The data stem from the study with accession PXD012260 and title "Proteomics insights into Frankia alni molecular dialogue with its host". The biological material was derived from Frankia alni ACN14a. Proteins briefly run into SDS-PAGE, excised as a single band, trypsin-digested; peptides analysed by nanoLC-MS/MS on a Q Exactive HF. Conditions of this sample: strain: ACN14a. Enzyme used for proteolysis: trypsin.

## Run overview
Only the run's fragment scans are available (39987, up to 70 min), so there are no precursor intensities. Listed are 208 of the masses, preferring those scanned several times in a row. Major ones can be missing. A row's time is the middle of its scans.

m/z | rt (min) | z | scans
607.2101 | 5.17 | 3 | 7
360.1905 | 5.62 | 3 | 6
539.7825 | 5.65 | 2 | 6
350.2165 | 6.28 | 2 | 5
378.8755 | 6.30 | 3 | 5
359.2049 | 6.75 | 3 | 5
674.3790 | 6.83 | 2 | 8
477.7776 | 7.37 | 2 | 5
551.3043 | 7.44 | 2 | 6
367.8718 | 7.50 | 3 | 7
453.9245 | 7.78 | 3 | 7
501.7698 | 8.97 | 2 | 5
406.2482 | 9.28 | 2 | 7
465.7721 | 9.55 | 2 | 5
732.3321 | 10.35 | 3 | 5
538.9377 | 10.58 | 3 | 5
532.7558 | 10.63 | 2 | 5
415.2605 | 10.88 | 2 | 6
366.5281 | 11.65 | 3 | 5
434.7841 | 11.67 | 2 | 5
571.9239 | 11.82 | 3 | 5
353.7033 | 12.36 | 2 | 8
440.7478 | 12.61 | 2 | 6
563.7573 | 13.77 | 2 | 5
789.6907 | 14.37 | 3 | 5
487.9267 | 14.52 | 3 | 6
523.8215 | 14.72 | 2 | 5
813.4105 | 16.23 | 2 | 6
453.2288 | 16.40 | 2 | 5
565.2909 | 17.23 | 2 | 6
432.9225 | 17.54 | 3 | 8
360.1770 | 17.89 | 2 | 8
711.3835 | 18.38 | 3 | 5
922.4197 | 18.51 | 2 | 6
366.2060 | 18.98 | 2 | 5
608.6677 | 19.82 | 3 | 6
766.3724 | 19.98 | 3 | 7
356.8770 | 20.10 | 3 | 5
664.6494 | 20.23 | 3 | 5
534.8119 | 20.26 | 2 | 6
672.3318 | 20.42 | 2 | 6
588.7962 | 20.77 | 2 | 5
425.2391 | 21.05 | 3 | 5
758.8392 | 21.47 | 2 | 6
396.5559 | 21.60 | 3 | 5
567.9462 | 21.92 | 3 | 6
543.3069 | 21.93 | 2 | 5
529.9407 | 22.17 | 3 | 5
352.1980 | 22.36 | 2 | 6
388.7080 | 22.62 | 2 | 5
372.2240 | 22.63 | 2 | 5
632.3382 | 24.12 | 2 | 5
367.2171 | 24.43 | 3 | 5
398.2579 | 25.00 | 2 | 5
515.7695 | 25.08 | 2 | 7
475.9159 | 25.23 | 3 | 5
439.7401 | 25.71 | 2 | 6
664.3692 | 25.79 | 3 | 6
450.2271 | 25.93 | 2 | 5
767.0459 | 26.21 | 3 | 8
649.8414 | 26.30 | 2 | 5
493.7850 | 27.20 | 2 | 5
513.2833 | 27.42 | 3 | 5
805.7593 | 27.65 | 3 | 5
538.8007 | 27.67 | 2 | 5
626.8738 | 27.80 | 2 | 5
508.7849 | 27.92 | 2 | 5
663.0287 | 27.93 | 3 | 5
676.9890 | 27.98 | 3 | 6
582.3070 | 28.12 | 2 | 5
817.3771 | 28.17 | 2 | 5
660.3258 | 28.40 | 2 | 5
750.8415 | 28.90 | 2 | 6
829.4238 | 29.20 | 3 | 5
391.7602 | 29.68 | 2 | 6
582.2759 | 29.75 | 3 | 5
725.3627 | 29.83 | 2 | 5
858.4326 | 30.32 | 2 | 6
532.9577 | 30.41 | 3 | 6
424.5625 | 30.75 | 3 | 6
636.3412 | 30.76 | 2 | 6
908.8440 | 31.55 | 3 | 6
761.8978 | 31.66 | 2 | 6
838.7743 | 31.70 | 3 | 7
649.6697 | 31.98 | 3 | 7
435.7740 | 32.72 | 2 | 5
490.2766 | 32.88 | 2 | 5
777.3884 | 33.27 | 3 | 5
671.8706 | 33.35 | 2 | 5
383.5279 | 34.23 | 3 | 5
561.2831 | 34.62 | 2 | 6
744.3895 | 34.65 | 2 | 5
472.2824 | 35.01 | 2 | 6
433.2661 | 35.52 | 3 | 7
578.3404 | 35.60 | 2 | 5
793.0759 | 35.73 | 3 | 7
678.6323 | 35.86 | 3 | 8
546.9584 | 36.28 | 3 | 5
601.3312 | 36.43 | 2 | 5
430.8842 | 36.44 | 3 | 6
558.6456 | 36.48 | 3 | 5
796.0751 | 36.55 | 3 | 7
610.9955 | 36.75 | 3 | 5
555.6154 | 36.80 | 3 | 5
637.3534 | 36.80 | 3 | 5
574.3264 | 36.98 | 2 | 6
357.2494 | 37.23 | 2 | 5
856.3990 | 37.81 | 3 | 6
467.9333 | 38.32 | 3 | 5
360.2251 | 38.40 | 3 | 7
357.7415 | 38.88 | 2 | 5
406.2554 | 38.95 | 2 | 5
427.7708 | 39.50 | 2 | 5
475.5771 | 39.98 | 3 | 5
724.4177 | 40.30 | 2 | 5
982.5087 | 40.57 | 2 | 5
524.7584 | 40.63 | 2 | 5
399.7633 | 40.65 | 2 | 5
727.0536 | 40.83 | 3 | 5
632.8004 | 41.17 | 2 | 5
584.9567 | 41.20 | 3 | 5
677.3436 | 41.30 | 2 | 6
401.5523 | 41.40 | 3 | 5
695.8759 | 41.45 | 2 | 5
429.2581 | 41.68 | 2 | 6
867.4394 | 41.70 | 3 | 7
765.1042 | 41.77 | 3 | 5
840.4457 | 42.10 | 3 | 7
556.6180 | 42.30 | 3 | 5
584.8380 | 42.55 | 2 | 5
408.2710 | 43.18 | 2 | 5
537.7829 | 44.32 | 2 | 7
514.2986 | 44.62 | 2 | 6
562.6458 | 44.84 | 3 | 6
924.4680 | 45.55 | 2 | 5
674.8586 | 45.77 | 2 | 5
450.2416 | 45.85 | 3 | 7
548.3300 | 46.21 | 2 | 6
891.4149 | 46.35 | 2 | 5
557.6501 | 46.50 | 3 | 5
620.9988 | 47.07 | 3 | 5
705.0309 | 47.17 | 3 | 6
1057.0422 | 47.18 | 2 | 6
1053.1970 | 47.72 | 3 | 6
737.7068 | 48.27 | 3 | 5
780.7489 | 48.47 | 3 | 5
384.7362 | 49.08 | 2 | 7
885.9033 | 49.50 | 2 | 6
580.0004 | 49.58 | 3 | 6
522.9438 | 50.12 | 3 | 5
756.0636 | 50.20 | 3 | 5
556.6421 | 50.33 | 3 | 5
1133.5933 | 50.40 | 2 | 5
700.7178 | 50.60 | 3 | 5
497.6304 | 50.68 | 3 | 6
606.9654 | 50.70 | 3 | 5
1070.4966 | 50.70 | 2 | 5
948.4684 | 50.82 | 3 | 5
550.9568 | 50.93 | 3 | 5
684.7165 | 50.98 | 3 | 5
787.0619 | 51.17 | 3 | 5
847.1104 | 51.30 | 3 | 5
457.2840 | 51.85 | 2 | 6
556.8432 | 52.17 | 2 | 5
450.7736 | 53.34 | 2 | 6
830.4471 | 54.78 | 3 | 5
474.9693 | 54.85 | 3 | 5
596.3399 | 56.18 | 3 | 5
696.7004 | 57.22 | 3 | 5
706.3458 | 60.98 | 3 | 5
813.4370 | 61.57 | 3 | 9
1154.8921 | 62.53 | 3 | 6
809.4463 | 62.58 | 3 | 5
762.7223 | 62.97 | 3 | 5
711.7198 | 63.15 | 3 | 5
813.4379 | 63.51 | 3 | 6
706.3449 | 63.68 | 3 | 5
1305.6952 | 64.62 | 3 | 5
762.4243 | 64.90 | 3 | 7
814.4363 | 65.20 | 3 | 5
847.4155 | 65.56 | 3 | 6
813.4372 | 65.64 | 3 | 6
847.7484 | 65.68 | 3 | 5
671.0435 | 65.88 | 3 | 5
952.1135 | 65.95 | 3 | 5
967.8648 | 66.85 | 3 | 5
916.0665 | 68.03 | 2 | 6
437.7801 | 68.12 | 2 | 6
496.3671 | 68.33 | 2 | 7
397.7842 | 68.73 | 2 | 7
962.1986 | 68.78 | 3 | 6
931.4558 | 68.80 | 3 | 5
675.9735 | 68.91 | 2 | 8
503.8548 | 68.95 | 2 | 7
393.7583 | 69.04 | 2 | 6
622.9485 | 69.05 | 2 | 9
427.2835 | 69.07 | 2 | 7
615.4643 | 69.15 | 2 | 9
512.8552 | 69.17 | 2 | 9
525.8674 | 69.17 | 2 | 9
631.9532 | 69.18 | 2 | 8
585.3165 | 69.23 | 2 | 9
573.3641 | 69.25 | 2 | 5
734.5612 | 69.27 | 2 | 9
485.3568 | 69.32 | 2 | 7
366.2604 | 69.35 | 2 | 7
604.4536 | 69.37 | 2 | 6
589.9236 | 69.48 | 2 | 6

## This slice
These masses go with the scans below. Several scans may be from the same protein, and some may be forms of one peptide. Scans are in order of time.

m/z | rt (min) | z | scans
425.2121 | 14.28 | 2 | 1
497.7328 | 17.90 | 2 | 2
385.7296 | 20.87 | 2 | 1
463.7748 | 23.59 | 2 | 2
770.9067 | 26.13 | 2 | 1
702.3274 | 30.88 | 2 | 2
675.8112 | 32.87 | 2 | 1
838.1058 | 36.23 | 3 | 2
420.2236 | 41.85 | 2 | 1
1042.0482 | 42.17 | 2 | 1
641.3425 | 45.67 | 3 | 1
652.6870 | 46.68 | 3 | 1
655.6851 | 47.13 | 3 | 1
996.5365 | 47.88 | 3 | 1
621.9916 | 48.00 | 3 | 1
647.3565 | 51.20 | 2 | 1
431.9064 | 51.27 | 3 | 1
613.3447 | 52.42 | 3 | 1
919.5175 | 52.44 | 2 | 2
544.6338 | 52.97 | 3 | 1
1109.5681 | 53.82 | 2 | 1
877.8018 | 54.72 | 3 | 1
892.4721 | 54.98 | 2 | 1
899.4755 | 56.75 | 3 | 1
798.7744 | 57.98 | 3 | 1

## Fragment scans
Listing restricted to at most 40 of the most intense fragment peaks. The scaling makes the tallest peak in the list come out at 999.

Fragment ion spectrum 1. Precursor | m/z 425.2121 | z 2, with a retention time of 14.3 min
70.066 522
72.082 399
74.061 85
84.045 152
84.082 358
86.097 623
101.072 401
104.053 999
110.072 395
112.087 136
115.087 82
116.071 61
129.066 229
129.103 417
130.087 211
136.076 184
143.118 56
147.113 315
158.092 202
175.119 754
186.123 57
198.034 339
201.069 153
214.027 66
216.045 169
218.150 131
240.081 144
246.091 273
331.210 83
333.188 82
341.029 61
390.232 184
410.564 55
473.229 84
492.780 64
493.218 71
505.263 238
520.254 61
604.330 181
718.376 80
Sequence: MNVDTAAK
Probability correct: 99%
Labelled peaks: 72.082 (Imm-V); 74.061 (Imm-T); 84.082 (Imm-K-NH3); 104.053 (Imm-M); 129.103 (y_1-H2O); 130.087 (y_1-NH3); 147.113 (y_1); 218.150 (y_2); 246.091 (b_2); 390.232 (y_4); 505.263 (y_5); 604.330 (y_6); 718.376 (y_7)

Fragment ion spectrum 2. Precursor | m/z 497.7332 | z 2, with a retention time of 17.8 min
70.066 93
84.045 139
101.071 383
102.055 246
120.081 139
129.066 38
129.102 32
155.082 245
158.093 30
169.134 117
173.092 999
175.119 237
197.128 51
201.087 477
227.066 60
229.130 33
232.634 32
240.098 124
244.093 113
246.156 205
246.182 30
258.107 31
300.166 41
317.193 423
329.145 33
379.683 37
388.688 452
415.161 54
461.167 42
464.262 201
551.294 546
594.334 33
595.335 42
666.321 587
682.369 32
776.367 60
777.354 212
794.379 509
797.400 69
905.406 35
Sequence: AEQDSFAAR
Probability correct: 99%
Labelled peaks: 84.045 (Imm-E-H2O); 101.071 (Imm-Q); 102.055 (Imm-E); 120.081 (Imm-F); 158.093 (y_1-NH3); 173.092 (a_2); 175.119 (y_1); 201.087 (b_2); 229.130 (y_2-NH3); 232.634 (y_4++); 240.098 (int EQ-H2O); 244.093 (int QD); 246.156 (y_2); 258.107 (int EQ); 300.166 (y_3-NH3); 317.193 (y_3); 329.145 (b_3); 388.688 (y_7-H2O++); 464.262 (y_4); 551.294 (y_5); 666.321 (y_6); 776.367 (y_7-H2O); 777.354 (y_7-NH3); 794.379 (y_7); 905.406 (y_8-H2O)

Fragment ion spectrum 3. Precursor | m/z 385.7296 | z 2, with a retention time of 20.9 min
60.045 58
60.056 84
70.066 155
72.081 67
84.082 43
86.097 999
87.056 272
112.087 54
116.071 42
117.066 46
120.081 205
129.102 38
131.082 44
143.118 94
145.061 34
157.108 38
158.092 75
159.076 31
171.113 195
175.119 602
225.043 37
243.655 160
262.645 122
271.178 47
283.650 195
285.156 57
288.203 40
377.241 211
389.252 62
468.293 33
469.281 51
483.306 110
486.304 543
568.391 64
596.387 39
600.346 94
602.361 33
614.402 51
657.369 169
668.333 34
Sequence: LGNPTLR
Probability correct: 99%
Labelled peaks: 70.066 (Imm-P); 86.097 (Imm-L/I); 87.056 (Imm-N); 112.087 (Imm-R-NH3); 143.118 (a_2); 157.108 (y_1-H2O); 158.092 (y_1-NH3); 171.113 (b_2); 175.119 (y_1); 243.655 (y_4++); 271.178 (y_2-NH3); 285.156 (b_3); 288.203 (y_2); 389.252 (y_3); 468.293 (y_4-H2O); 469.281 (y_4-NH3); 486.304 (y_4); 600.346 (y_5); 657.369 (y_6)

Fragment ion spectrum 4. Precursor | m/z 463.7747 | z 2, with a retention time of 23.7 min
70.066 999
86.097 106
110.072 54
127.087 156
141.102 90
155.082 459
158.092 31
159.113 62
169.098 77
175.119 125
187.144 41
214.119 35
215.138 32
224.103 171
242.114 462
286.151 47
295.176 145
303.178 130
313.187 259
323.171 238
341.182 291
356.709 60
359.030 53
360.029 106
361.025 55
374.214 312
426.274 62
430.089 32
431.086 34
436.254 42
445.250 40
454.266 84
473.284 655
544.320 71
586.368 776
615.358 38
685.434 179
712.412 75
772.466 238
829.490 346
Sequence: PGSVIVAGAR
Probability correct: 99%
Labelled peaks: 70.066 (Imm-P); 86.097 (Imm-L/I); 127.087 (a_2); 155.082 (b_2); 158.092 (y_1-NH3); 175.119 (y_1); 214.119 (a_3); 224.103 (b_3-H2O); 242.114 (b_3); 286.151 (y_3-NH3); 303.178 (y_3); 313.187 (a_4); 323.171 (b_4-H2O); 341.182 (b_4); 374.214 (y_4); 426.274 (a_5); 436.254 (b_5-H2O); 454.266 (b_5); 473.284 (y_5); 586.368 (y_6); 685.434 (y_7); 772.466 (y_8); 829.490 (y_9)

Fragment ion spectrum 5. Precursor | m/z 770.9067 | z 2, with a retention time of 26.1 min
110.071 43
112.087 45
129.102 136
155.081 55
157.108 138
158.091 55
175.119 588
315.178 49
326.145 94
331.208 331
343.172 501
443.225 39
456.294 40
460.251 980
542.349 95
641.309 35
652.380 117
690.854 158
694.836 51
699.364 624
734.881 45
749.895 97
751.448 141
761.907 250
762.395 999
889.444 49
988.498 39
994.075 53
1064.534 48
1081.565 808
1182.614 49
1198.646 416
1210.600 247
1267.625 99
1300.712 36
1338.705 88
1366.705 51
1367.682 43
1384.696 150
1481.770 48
Sequence: RGEPLVVSQDEGVR
Probability correct: 99%
Labelled peaks: 112.087 (Imm-R-NH3); 157.108 (y_1-H2O); 158.091 (y_1-NH3); 175.119 (y_1); 315.178 (a_3); 326.145 (b_3-NH3); 331.208 (y_3); 343.172 (b_3); 443.225 (y_4-NH3); 460.251 (y_4); 652.380 (b_6); 751.448 (b_7); 761.907 (precursor-H2O++); 762.395 (precursor-NH3++); 889.444 (y_8); 988.498 (y_9); 1064.534 (b_10-NH3); 1081.565 (b_10); 1182.614 (a_11); 1198.646 (y_11); 1210.600 (b_11); 1267.625 (b_12); 1338.705 (a_13); 1366.705 (b_13); 1367.682 (y_13-NH3); 1384.696 (y_13)

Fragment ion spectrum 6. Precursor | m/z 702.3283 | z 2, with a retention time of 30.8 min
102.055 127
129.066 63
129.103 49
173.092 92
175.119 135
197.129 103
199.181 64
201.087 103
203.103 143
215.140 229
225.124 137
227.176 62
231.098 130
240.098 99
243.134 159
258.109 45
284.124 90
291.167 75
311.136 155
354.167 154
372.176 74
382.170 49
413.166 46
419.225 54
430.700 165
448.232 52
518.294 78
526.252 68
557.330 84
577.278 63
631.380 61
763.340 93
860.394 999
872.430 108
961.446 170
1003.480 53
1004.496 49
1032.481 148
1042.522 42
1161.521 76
Sequence: ELEATPGEEMAAR
Probability correct: 99%
Labelled peaks: 102.055 (a_1); 173.092 (int AT); 175.119 (y_1); 201.087 (int EA); 215.140 (a_2); 225.124 (b_2-H2O); 243.134 (b_2); 284.124 (int PGE); 354.167 (b_3-H2O); 372.176 (b_3); 382.170 (y_7++); 413.166 (int PGEE); 430.700 (y_8++); 448.232 (y_4); 526.252 (b_5-H2O); 577.278 (y_5); 763.340 (y_7); 860.394 (y_8); 961.446 (y_9); 1032.481 (y_10); 1161.521 (y_11)

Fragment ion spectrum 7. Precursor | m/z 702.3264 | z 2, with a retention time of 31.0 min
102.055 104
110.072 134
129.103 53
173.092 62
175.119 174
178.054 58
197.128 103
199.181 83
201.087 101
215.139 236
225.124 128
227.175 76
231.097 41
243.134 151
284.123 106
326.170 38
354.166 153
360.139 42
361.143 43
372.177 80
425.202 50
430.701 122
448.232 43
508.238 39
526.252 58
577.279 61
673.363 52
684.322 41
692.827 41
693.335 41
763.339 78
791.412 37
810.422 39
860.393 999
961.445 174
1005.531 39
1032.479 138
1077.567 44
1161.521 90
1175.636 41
Same precursor as scan 6 and at about the same time. Recurring here: that scan's y_4, y_5, y_7, y_8, y_8++, y_9, y_10 and y_11.
Sequence: ELEATPGEEMAAR
Probability correct: 99%
Labelled peaks: 102.055 (a_1); 173.092 (int AT); 175.119 (y_1); 201.087 (int EA); 215.139 (a_2); 225.124 (b_2-H2O); 243.134 (b_2); 284.123 (int PGE); 354.166 (b_3-H2O); 372.177 (b_3); 425.202 (b_4-H2O); 430.701 (y_8++); 448.232 (y_4); 526.252 (b_5-H2O); 577.279 (y_5); 763.339 (y_7); 860.393 (y_8); 961.445 (y_9); 1032.479 (y_10); 1161.521 (y_11)

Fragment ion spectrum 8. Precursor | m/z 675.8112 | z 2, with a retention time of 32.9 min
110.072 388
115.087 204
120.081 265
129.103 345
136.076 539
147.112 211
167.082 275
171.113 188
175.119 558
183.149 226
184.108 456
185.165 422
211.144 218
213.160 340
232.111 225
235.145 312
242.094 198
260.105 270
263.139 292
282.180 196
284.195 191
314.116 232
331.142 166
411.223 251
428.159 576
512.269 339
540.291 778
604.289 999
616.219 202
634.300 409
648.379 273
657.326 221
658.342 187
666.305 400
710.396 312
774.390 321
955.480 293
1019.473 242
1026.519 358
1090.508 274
Sequence: not identified

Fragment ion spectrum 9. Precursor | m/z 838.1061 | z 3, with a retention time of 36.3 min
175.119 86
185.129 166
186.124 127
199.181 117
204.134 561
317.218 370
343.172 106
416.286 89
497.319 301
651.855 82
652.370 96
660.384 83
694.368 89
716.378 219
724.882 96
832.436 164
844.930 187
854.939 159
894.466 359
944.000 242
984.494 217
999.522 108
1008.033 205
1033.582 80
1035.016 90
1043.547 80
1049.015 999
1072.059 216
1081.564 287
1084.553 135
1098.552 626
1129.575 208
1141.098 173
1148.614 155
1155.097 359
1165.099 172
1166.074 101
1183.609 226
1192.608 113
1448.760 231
Compared with scan 5, the neutral mass is about 971.50 Da heavier. The peaks in common include that scan's b_3, b_6 and b_10.
Sequence: RGEPLVVSQDEGVRADTSAEVLGK
Probability correct: 90%
Labelled peaks: 186.124 (y_2-H2O); 204.134 (y_2); 317.218 (y_3); 343.172 (b_3); 416.286 (y_4); 651.855 (y_13++); 652.370 (b_6); 716.378 (y_14++); 832.436 (precursor-NH3+++); 854.939 (b_16++); 984.494 (b_19++); 1049.015 (b_20++); 1081.564 (b_10); 1098.552 (b_21++); 1129.575 (y_11-NH3); 1141.098 (y_22-H2O++); 1155.097 (b_22++); 1183.609 (b_23++); 1192.608 (b_11-H2O)

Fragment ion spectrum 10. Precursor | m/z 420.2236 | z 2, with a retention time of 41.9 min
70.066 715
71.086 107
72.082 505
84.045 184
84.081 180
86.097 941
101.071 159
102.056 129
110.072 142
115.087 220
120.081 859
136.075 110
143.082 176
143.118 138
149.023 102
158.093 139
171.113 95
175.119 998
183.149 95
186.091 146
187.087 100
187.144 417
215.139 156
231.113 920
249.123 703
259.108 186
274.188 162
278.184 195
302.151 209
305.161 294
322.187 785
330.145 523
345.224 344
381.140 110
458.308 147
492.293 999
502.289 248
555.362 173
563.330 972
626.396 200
Sequence: EFAAVFR
Probability correct: 85%
Labelled peaks: 72.082 (Imm-V); 84.045 (Imm-E-H2O); 102.056 (a_1); 115.087 (int AA-CO); 120.081 (Imm-F); 143.082 (int AA); 143.118 (int AV-CO); 158.093 (y_1-NH3); 171.113 (int AV); 175.119 (y_1); 249.123 (a_2); 259.108 (b_2-H2O); 305.161 (y_2-NH3); 322.187 (y_2); 330.145 (b_3-H2O); 492.293 (y_4); 563.330 (y_5)

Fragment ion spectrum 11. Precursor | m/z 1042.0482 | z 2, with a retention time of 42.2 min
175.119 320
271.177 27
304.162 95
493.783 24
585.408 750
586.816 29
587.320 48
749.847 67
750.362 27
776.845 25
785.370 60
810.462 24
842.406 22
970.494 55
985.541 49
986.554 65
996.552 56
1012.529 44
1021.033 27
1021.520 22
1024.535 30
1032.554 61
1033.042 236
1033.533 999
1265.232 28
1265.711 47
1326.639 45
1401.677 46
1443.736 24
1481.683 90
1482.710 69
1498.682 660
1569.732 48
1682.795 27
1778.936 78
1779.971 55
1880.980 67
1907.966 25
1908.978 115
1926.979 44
Sequence: RGGGIGAAGLC[+57.0215]GGGGQGDALILR
Probability correct: 90%
Labelled peaks: 175.119 (y_1); 271.177 (y_2-NH3); 585.408 (y_5); 749.847 (b_18++); 776.845 (b_19-NH3++); 785.370 (b_19++); 810.462 (b_10); 970.494 (b_11); 1033.042 (precursor-H2O++); 1033.533 (precursor-NH3++); 1326.639 (b_16); 1443.736 (y_15); 1481.683 (b_18-NH3); 1498.682 (b_18); 1569.732 (b_19); 1682.795 (b_20); 1880.980 (a_22); 1908.978 (b_22); 1926.979 (y_22)

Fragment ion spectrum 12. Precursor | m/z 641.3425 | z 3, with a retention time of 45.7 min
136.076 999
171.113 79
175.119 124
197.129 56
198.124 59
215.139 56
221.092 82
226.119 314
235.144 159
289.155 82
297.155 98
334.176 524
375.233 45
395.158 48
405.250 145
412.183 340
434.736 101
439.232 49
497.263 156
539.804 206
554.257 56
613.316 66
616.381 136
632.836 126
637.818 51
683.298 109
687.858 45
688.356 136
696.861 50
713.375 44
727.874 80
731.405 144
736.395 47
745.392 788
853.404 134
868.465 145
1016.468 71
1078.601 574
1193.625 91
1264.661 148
Sequence: IGYVPQADPLHDQLTVR
Probability correct: 99%
Labelled peaks: 136.076 (Imm-Y); 171.113 (b_2); 175.119 (y_1); 197.129 (int VP); 198.124 (int PQ-CO); 215.139 (int LT); 221.092 (int GY); 226.119 (int PQ); 297.155 (int PQA); 334.176 (b_3); 375.233 (y_3); 412.183 (int PQAD); 434.736 (y_7++); 539.804 (y_9++); 616.381 (y_5); 632.836 (y_11++); 687.858 (y_12-H2O++); 688.356 (y_12-NH3++); 696.861 (y_12++); 731.405 (y_6); 745.392 (y_13++); 868.465 (y_7); 1078.601 (y_9); 1193.625 (y_10); 1264.661 (y_11)

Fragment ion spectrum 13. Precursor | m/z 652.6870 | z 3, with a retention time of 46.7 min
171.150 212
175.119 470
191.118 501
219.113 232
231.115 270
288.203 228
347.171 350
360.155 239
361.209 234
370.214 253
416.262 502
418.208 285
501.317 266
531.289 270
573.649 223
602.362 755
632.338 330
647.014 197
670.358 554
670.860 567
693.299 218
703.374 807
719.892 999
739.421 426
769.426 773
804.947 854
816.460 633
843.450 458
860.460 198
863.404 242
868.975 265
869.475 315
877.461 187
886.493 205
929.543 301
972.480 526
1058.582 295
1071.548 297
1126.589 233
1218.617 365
Sequence: AFQAVVGRPADQIADLAGR selected as M+1
Probability correct: 99%
Labelled peaks: 175.119 (y_1); 191.118 (a_2); 219.113 (b_2); 347.171 (b_3); 416.262 (y_4); 418.208 (b_4); 531.289 (y_5); 670.358 (y_13++); 670.860 (y_13++ isotope); 719.892 (y_14++); 769.426 (y_15++); 804.947 (y_16++); 860.460 (y_17-NH3++); 868.975 (y_17++); 869.475 (y_17++ isotope); 1126.589 (y_11)

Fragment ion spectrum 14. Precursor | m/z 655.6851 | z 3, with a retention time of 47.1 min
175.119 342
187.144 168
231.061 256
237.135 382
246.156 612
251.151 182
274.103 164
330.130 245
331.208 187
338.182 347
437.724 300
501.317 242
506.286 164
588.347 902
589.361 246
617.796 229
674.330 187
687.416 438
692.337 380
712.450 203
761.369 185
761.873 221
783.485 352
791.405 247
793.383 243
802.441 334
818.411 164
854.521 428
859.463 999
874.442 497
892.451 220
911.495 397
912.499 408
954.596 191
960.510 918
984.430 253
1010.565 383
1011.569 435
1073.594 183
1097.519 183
Sequence: VHTPAGEVTLTGDVSAVVGR
Probability correct: 99%
Labelled peaks: 175.119 (y_1); 237.135 (b_2); 274.103 (int TGD); 331.208 (y_3); 338.182 (b_3); 437.724 (b_9-H2O++); 501.317 (y_5); 588.347 (y_6); 674.330 (b_7-H2O); 687.416 (y_7); 692.337 (b_7); 791.405 (b_8); 802.441 (y_8); 859.463 (y_9); 874.442 (b_9-H2O); 892.451 (b_9); 960.510 (y_10); 1073.594 (y_11)

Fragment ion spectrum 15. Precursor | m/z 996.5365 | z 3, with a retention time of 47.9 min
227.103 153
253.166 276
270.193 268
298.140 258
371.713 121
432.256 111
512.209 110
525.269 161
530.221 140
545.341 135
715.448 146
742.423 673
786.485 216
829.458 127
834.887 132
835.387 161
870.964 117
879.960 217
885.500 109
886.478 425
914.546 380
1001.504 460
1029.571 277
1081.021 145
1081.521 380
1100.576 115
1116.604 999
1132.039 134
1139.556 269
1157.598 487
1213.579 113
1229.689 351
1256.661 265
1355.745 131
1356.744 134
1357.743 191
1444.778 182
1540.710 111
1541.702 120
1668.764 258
Sequence: LRPAFGKDGTITAGSASQISDGAAAVIVASR
Probability correct: 90%
Labelled peaks: 253.166 (b_2-NH3); 270.193 (b_2); 432.256 (y_4); 545.341 (y_5); 715.448 (y_7); 786.485 (y_8); 870.964 (b_18-H2O++); 879.960 (b_18++); 885.500 (b_8); 914.546 (y_10); 1029.571 (y_11); 1100.576 (y_24-H2O++); 1116.604 (y_12); 1229.689 (y_13); 1357.743 (y_14); 1444.778 (y_15)

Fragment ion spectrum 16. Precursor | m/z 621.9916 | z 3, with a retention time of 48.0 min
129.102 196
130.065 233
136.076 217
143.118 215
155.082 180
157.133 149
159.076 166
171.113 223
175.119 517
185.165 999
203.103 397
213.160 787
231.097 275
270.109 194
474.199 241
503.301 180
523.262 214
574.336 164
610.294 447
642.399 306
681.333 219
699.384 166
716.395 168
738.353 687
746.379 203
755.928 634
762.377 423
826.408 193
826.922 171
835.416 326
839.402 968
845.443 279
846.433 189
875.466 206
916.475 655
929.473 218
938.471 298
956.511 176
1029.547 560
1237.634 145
Sequence: IVAMMLEQLHLESGHR
Probability correct: 90%
Labelled peaks: 175.119 (y_1); 185.165 (a_2); 213.160 (b_2); 681.333 (y_6-NH3); 826.408 (y_14++); 835.416 (y_7); 1029.547 (b_9)

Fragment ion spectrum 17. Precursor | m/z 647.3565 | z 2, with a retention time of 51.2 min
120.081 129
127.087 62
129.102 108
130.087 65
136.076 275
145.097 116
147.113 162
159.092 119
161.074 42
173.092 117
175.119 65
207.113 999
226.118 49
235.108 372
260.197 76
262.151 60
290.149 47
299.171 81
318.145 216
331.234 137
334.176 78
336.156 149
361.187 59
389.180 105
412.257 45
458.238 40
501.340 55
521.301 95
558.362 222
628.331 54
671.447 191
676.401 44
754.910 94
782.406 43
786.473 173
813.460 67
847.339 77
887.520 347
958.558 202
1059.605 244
Sequence: SFTATDLGGIAIK
Probability correct: 99%
Labelled peaks: 120.081 (Imm-F); 129.102 (y_1-H2O); 130.087 (y_1-NH3); 145.097 (int TA-CO); 147.113 (y_1); 173.092 (int TA); 207.113 (a_2); 235.108 (b_2); 260.197 (y_2); 299.171 (int GGIA); 318.145 (b_3-H2O); 331.234 (y_3); 336.156 (b_3); 389.180 (b_4-H2O); 501.340 (y_5); 521.301 (y_11-H2O++); 558.362 (y_6); 671.447 (y_7); 786.473 (y_8); 887.520 (y_9); 958.558 (y_10); 1059.605 (y_11)

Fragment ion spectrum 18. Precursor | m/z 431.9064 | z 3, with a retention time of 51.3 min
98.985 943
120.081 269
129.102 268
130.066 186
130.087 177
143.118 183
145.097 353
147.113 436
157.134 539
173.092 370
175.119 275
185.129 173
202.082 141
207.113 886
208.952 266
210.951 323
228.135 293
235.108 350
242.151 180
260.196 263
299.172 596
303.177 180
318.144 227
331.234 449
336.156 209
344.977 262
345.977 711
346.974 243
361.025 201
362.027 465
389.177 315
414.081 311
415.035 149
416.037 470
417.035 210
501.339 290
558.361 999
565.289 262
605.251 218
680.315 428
The same neutral mass as scan 17, in a different charge state and at about the same time. The peaks in common include that scan's b_2, b_3, y_1, y_2, y_3, y_5 and y_6.
Sequence: SFTATDLGGIAIK
Probability correct: 99%
Labelled peaks: 120.081 (Imm-F); 129.102 (y_1-H2O); 130.087 (y_1-NH3); 147.113 (y_1); 207.113 (a_2); 228.135 (int LGG); 235.108 (b_2); 242.151 (int GIA); 260.196 (y_2); 299.172 (int GGIA); 318.144 (b_3-H2O); 331.234 (y_3); 336.156 (b_3); 501.339 (y_5); 558.361 (y_6); 605.251 (b_6-H2O)

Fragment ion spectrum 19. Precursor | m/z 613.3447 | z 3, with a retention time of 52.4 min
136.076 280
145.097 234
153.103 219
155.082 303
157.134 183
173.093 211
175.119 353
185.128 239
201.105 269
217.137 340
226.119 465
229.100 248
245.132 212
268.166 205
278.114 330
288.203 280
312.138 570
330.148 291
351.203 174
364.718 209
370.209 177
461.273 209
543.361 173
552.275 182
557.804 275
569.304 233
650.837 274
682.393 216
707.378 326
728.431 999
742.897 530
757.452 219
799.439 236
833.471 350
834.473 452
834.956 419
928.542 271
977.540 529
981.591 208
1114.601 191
Sequence: QAAVAAGIPMTVPAVTVNK
Probability correct: 90%
Labelled peaks: 268.166 (int GIP); 312.138 (int PMT-H2O); 330.148 (int PMT); 364.718 (y_7++); 370.209 (b_4); 461.273 (y_4); 552.275 (b_7-NH3); 569.304 (b_7); 682.393 (b_8); 728.431 (y_7); 928.542 (y_9)

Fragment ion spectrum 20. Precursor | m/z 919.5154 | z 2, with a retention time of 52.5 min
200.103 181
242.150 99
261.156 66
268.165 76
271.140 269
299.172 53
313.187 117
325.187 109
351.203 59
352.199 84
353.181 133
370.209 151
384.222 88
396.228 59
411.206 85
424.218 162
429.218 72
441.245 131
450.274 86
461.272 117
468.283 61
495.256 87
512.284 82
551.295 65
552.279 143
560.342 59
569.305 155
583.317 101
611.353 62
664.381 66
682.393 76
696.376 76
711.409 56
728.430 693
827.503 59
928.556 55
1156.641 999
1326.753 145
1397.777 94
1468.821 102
Same neutral mass as scan 19, in a different charge state and at about the same time. Shared peaks include scan 19's b_4, b_7, b_8, y_4 and y_7.
Sequence: QAAVAAGIPMTVPAVTVNK
Probability correct: 99%
Labelled peaks: 200.103 (b_2); 242.150 (int AAV); 261.156 (y_2); 268.165 (int GIP); 271.140 (b_3); 299.172 (int VAAG); 313.187 (int AAVA); 352.199 (b_4-H2O); 353.181 (b_4-NH3); 370.209 (b_4); 424.218 (b_5-NH3); 429.218 (int PMTV); 441.245 (b_5); 461.272 (y_4); 468.283 (int PAVTV); 495.256 (b_6-NH3); 512.284 (b_6); 551.295 (b_7-H2O); 552.279 (b_7-NH3); 560.342 (y_5); 569.305 (b_7); 664.381 (b_8-H2O); 682.393 (b_8); 711.409 (y_7-NH3); 728.430 (y_7); 827.503 (y_8); 1156.641 (y_11); 1326.753 (y_13); 1397.777 (y_14); 1468.821 (y_15)

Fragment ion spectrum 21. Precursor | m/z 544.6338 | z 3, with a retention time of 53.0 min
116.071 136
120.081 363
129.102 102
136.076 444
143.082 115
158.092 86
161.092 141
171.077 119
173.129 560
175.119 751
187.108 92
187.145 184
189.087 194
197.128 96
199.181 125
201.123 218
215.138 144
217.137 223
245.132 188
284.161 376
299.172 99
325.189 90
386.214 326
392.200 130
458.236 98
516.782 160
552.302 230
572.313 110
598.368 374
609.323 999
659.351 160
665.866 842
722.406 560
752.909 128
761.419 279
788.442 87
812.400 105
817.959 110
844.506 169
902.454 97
Sequence: STLLNALTGFRPADR
Probability correct: 99%
Labelled peaks: 120.081 (Imm-F); 158.092 (y_1-NH3); 161.092 (a_2); 171.077 (b_2-H2O); 175.119 (y_1); 187.145 (int TL-CO); 189.087 (b_2); 197.128 (int TL-H2O); 215.138 (int TL); 284.161 (b_3-H2O); 299.172 (int LNA); 458.236 (y_4); 516.782 (y_9++); 552.302 (y_10++); 609.323 (y_11++); 665.866 (y_12++); 722.406 (y_13++); 902.454 (y_8-NH3)

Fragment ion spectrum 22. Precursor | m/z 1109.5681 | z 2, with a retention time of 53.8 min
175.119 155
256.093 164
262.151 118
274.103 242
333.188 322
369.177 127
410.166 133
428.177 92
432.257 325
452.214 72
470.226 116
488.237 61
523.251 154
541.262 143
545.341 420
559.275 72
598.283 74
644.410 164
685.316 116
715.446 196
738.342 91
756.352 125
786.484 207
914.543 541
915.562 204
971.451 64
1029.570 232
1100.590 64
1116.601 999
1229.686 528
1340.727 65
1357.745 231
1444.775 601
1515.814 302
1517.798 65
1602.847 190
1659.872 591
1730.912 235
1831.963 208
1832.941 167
Relative to scan 15, this peptide measures about 769.47 Da lighter. Recurring here: that scan's y_7, y_8, y_10, y_11, y_12, y_13, y_14 and y_15.
Sequence: DGTITAGSASQISDGAAAVIVASR
Probability correct: 99%
Labelled peaks: 175.119 (y_1); 256.093 (b_3-H2O); 262.151 (y_2); 274.103 (b_3); 333.188 (y_3); 369.177 (b_4-H2O); 432.257 (y_4); 470.226 (b_5-H2O); 488.237 (b_5); 541.262 (b_6-H2O); 545.341 (y_5); 559.275 (b_6); 598.283 (b_7-H2O); 644.410 (y_6); 685.316 (b_8-H2O); 715.446 (y_7); 756.352 (b_9-H2O); 786.484 (y_8); 914.543 (y_10); 971.451 (b_11-H2O); 1029.570 (y_11); 1116.601 (y_12); 1229.686 (y_13); 1340.727 (y_14-NH3); 1357.745 (y_14); 1444.775 (y_15); 1515.814 (y_16); 1602.847 (y_17); 1659.872 (y_18); 1730.912 (y_19); 1831.963 (y_20)

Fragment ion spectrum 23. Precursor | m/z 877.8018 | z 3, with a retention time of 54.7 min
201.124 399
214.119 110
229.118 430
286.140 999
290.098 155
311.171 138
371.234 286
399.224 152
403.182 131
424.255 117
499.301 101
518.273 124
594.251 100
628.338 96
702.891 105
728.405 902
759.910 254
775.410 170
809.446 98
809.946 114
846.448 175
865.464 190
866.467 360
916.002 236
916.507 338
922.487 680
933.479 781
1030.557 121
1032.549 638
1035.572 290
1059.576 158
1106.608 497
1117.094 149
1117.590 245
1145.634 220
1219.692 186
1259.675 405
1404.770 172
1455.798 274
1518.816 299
Sequence: DLGISSDIVNVNGGAIAIGHPLGASGAR
Probability correct: 99%
Labelled peaks: 201.124 (a_2); 214.119 (int VN); 229.118 (b_2); 286.140 (b_3); 290.098 (int SSD); 399.224 (b_4); 403.182 (int ISSD); 518.273 (y_6); 702.891 (y_16++); 728.405 (y_8); 759.910 (y_17++); 809.446 (y_18++); 809.946 (y_18++ isotope); 865.464 (y_9); 866.467 (y_19++); 916.002 (y_20++); 916.507 (y_20++ isotope); 922.487 (y_10); 1035.572 (y_11); 1106.608 (y_12); 1117.094 (y_24++); 1117.590 (y_24++ isotope); 1219.692 (y_13); 1404.770 (y_16); 1518.816 (y_17)

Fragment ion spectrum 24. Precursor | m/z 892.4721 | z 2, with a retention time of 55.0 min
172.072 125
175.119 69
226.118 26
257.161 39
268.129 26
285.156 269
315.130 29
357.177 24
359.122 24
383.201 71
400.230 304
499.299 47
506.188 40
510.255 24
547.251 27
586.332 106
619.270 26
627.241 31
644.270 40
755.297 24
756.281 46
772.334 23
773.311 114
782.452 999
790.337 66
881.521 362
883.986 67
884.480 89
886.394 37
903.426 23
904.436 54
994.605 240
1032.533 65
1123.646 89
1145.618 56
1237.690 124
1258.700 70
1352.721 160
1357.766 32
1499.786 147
Sequence: NGLFDNEIVPVSVPQR
Probability correct: 99%
Labelled peaks: 172.072 (b_2); 175.119 (y_1); 226.118 (int PQ); 257.161 (a_3); 268.129 (b_3-NH3); 285.156 (b_3); 357.177 (int NEI); 359.122 (int DNE); 383.201 (y_3-NH3); 400.230 (y_3); 499.299 (y_4); 506.188 (int FDNE); 547.251 (b_5); 586.332 (y_5); 644.270 (b_6-NH3); 773.311 (b_7-NH3); 782.452 (y_7); 790.337 (b_7); 881.521 (y_8); 886.394 (b_8-NH3); 903.426 (b_8); 994.605 (y_9); 1123.646 (y_10); 1237.690 (y_11); 1352.721 (y_12); 1499.786 (y_13)

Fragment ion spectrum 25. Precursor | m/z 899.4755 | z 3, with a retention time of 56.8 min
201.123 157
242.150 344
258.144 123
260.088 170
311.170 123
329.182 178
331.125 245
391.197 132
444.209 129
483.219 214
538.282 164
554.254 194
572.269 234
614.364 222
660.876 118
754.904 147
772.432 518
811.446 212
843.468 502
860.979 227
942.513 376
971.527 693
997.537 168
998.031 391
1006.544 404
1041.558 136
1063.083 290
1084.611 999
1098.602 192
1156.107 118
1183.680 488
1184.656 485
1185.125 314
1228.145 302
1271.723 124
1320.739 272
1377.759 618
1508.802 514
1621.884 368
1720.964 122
Sequence: AGLSGDAIQYVIMGHVIQAGTGPITAR
Probability correct: 99%
Labelled peaks: 201.123 (int LS); 242.150 (b_3); 258.144 (int GLS); 260.088 (int SGD); 311.170 (b_4-H2O); 329.182 (b_4); 331.125 (int SGDA); 391.197 (int QYV); 483.219 (b_6-H2O); 554.254 (b_7-H2O); 572.269 (b_7); 614.364 (y_6); 660.876 (y_13++); 754.904 (y_15++); 772.432 (y_8); 811.446 (y_16++); 843.468 (y_9); 860.979 (y_17++); 942.513 (y_18++); 971.527 (y_10); 997.537 (y_19-H2O++); 998.031 (y_19-NH3++); 1006.544 (y_19++); 1063.083 (y_20++); 1084.611 (y_11); 1098.602 (y_21++); 1156.107 (y_22++); 1183.680 (y_12); 1228.145 (y_24++); 1320.739 (y_13); 1377.759 (y_14); 1508.802 (y_15); 1621.884 (y_16); 1720.964 (y_17)

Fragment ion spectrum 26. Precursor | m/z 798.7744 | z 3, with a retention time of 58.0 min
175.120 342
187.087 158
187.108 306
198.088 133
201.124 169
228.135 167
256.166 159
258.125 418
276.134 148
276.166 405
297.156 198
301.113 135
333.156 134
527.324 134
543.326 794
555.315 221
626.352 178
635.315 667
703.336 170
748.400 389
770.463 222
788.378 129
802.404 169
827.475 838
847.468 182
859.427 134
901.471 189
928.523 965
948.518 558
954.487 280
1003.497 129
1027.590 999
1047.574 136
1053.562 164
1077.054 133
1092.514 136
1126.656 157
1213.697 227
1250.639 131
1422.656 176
Sequence: AALEGLAGDGVVQSVVTGNLPSLAR
Probability correct: 99%
Labelled peaks: 175.120 (y_1); 187.108 (int SV); 201.124 (int VT); 228.135 (int VQ); 256.166 (b_3); 301.113 (int AGDG); 527.324 (a_6); 543.326 (y_5); 555.315 (b_6); 626.352 (b_7); 827.475 (y_8); 847.468 (y_17-H2O++); 928.523 (y_9); 954.487 (b_11); 1027.590 (y_10); 1053.562 (b_12); 1126.656 (y_11); 1213.697 (y_12); 1250.639 (b_14-H2O)
Likely interfering peptide: TTLAC[+57.0215]FGAGVGGADAVTVLPFDTR [z=3] - 276.166 (y_2); 635.315 (y_5); 748.400 (y_6); 948.518 (y_8); 1092.514 (b_12)

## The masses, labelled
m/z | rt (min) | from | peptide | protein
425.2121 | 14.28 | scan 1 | MNVDTAAK | pcm
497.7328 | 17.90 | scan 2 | AEQDSFAAR | atoB
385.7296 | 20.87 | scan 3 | LGNPTLR | ABC transporter ATP-binding protein putative membrane protein (Q0RPI5)
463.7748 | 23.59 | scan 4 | PGSVIVAGAR | atoB
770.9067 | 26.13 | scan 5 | RGEPLVVSQDEGVR | atoB
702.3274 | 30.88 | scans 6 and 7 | ELEATPGEEMAAR | ABC transporter ATP-binding protein putative membrane protein (Q0RPI5)
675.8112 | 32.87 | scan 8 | unassigned | -
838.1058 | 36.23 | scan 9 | RGEPLVVSQDEGVRADTSAEVLGK | atoB
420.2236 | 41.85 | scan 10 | EFAAVFR | ABC transporter ATP-binding protein putative membrane protein (Q0RPI5)
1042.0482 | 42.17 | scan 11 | RGGGIGAAGLC[+57.0215]GGGGQGDALILR | atoB
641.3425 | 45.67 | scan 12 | IGYVPQADPLHDQLTVR | ABC transporter ATP-binding protein putative membrane protein (Q0RPI5)
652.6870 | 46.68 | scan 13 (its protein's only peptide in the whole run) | AFQAVVGRPADQIADLAGR selected as M+1 | Uncharacterized protein (Q0RLQ8) (rests on one peptide)
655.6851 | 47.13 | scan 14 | VHTPAGEVTLTGDVSAVVGR | ABC transporter ATP-binding protein putative membrane protein (Q0RPI5)
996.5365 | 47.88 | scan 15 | LRPAFGKDGTITAGSASQISDGAAAVIVASR | atoB
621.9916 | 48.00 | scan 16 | IVAMMLEQLHLESGHR | pcm
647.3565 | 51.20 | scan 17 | SFTATDLGGIAIK | atoB
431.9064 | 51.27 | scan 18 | SFTATDLGGIAIK | atoB
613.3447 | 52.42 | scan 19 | QAAVAAGIPMTVPAVTVNK | atoB
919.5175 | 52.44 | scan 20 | QAAVAAGIPMTVPAVTVNK | atoB
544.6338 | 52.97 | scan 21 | STLLNALTGFRPADR | ABC transporter ATP-binding protein putative membrane protein (Q0RPI5)
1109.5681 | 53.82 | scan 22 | DGTITAGSASQISDGAAAVIVASR | atoB
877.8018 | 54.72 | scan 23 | DLGISSDIVNVNGGAIAIGHPLGASGAR | atoB
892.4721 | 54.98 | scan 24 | NGLFDNEIVPVSVPQR | atoB
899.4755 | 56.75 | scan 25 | AGLSGDAIQYVIMGHVIQAGTGPITAR | atoB
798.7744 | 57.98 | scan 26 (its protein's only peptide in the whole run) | AALEGLAGDGVVQSVVTGNLPSLAR | Uncharacterized protein (Q0RLQ8) (rests on one peptide)

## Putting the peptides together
- Scans 1 and 16: 2 peptides of Protein-L-isoaspartate O-methyltransferase (pcm, Q0RMA8). These scans cover residues 81-96 and 302-309 of its 416 residues.
- Scans 2, 4, 5, 9, 11, 15, 17, 18, 19, 20, 22, 23, 24 and 25: 12 peptides of Probable acetyl-CoA acetyltransferase (atoB, Q0RDD4). These scans cover residues 2-11, 23-35, 41-86, 173-181, 192-262, 330-357 and 369-391 of its 395 residues.
- Scans 3, 6, 7, 10, 12, 14 and 21: 6 peptides of ABC transporter ATP-binding protein putative membrane protein (FRAAL1896, Q0RPI5). These scans cover residues 10-29, 339-353, 374-390, 540-559 and 815-821 of its 902 residues.
- Scans 13 and 26: 2 peptides of Uncharacterized protein (FRAAL2902, Q0RLQ8). These scans cover residues 30-48 and 100-124 of its 241 residues.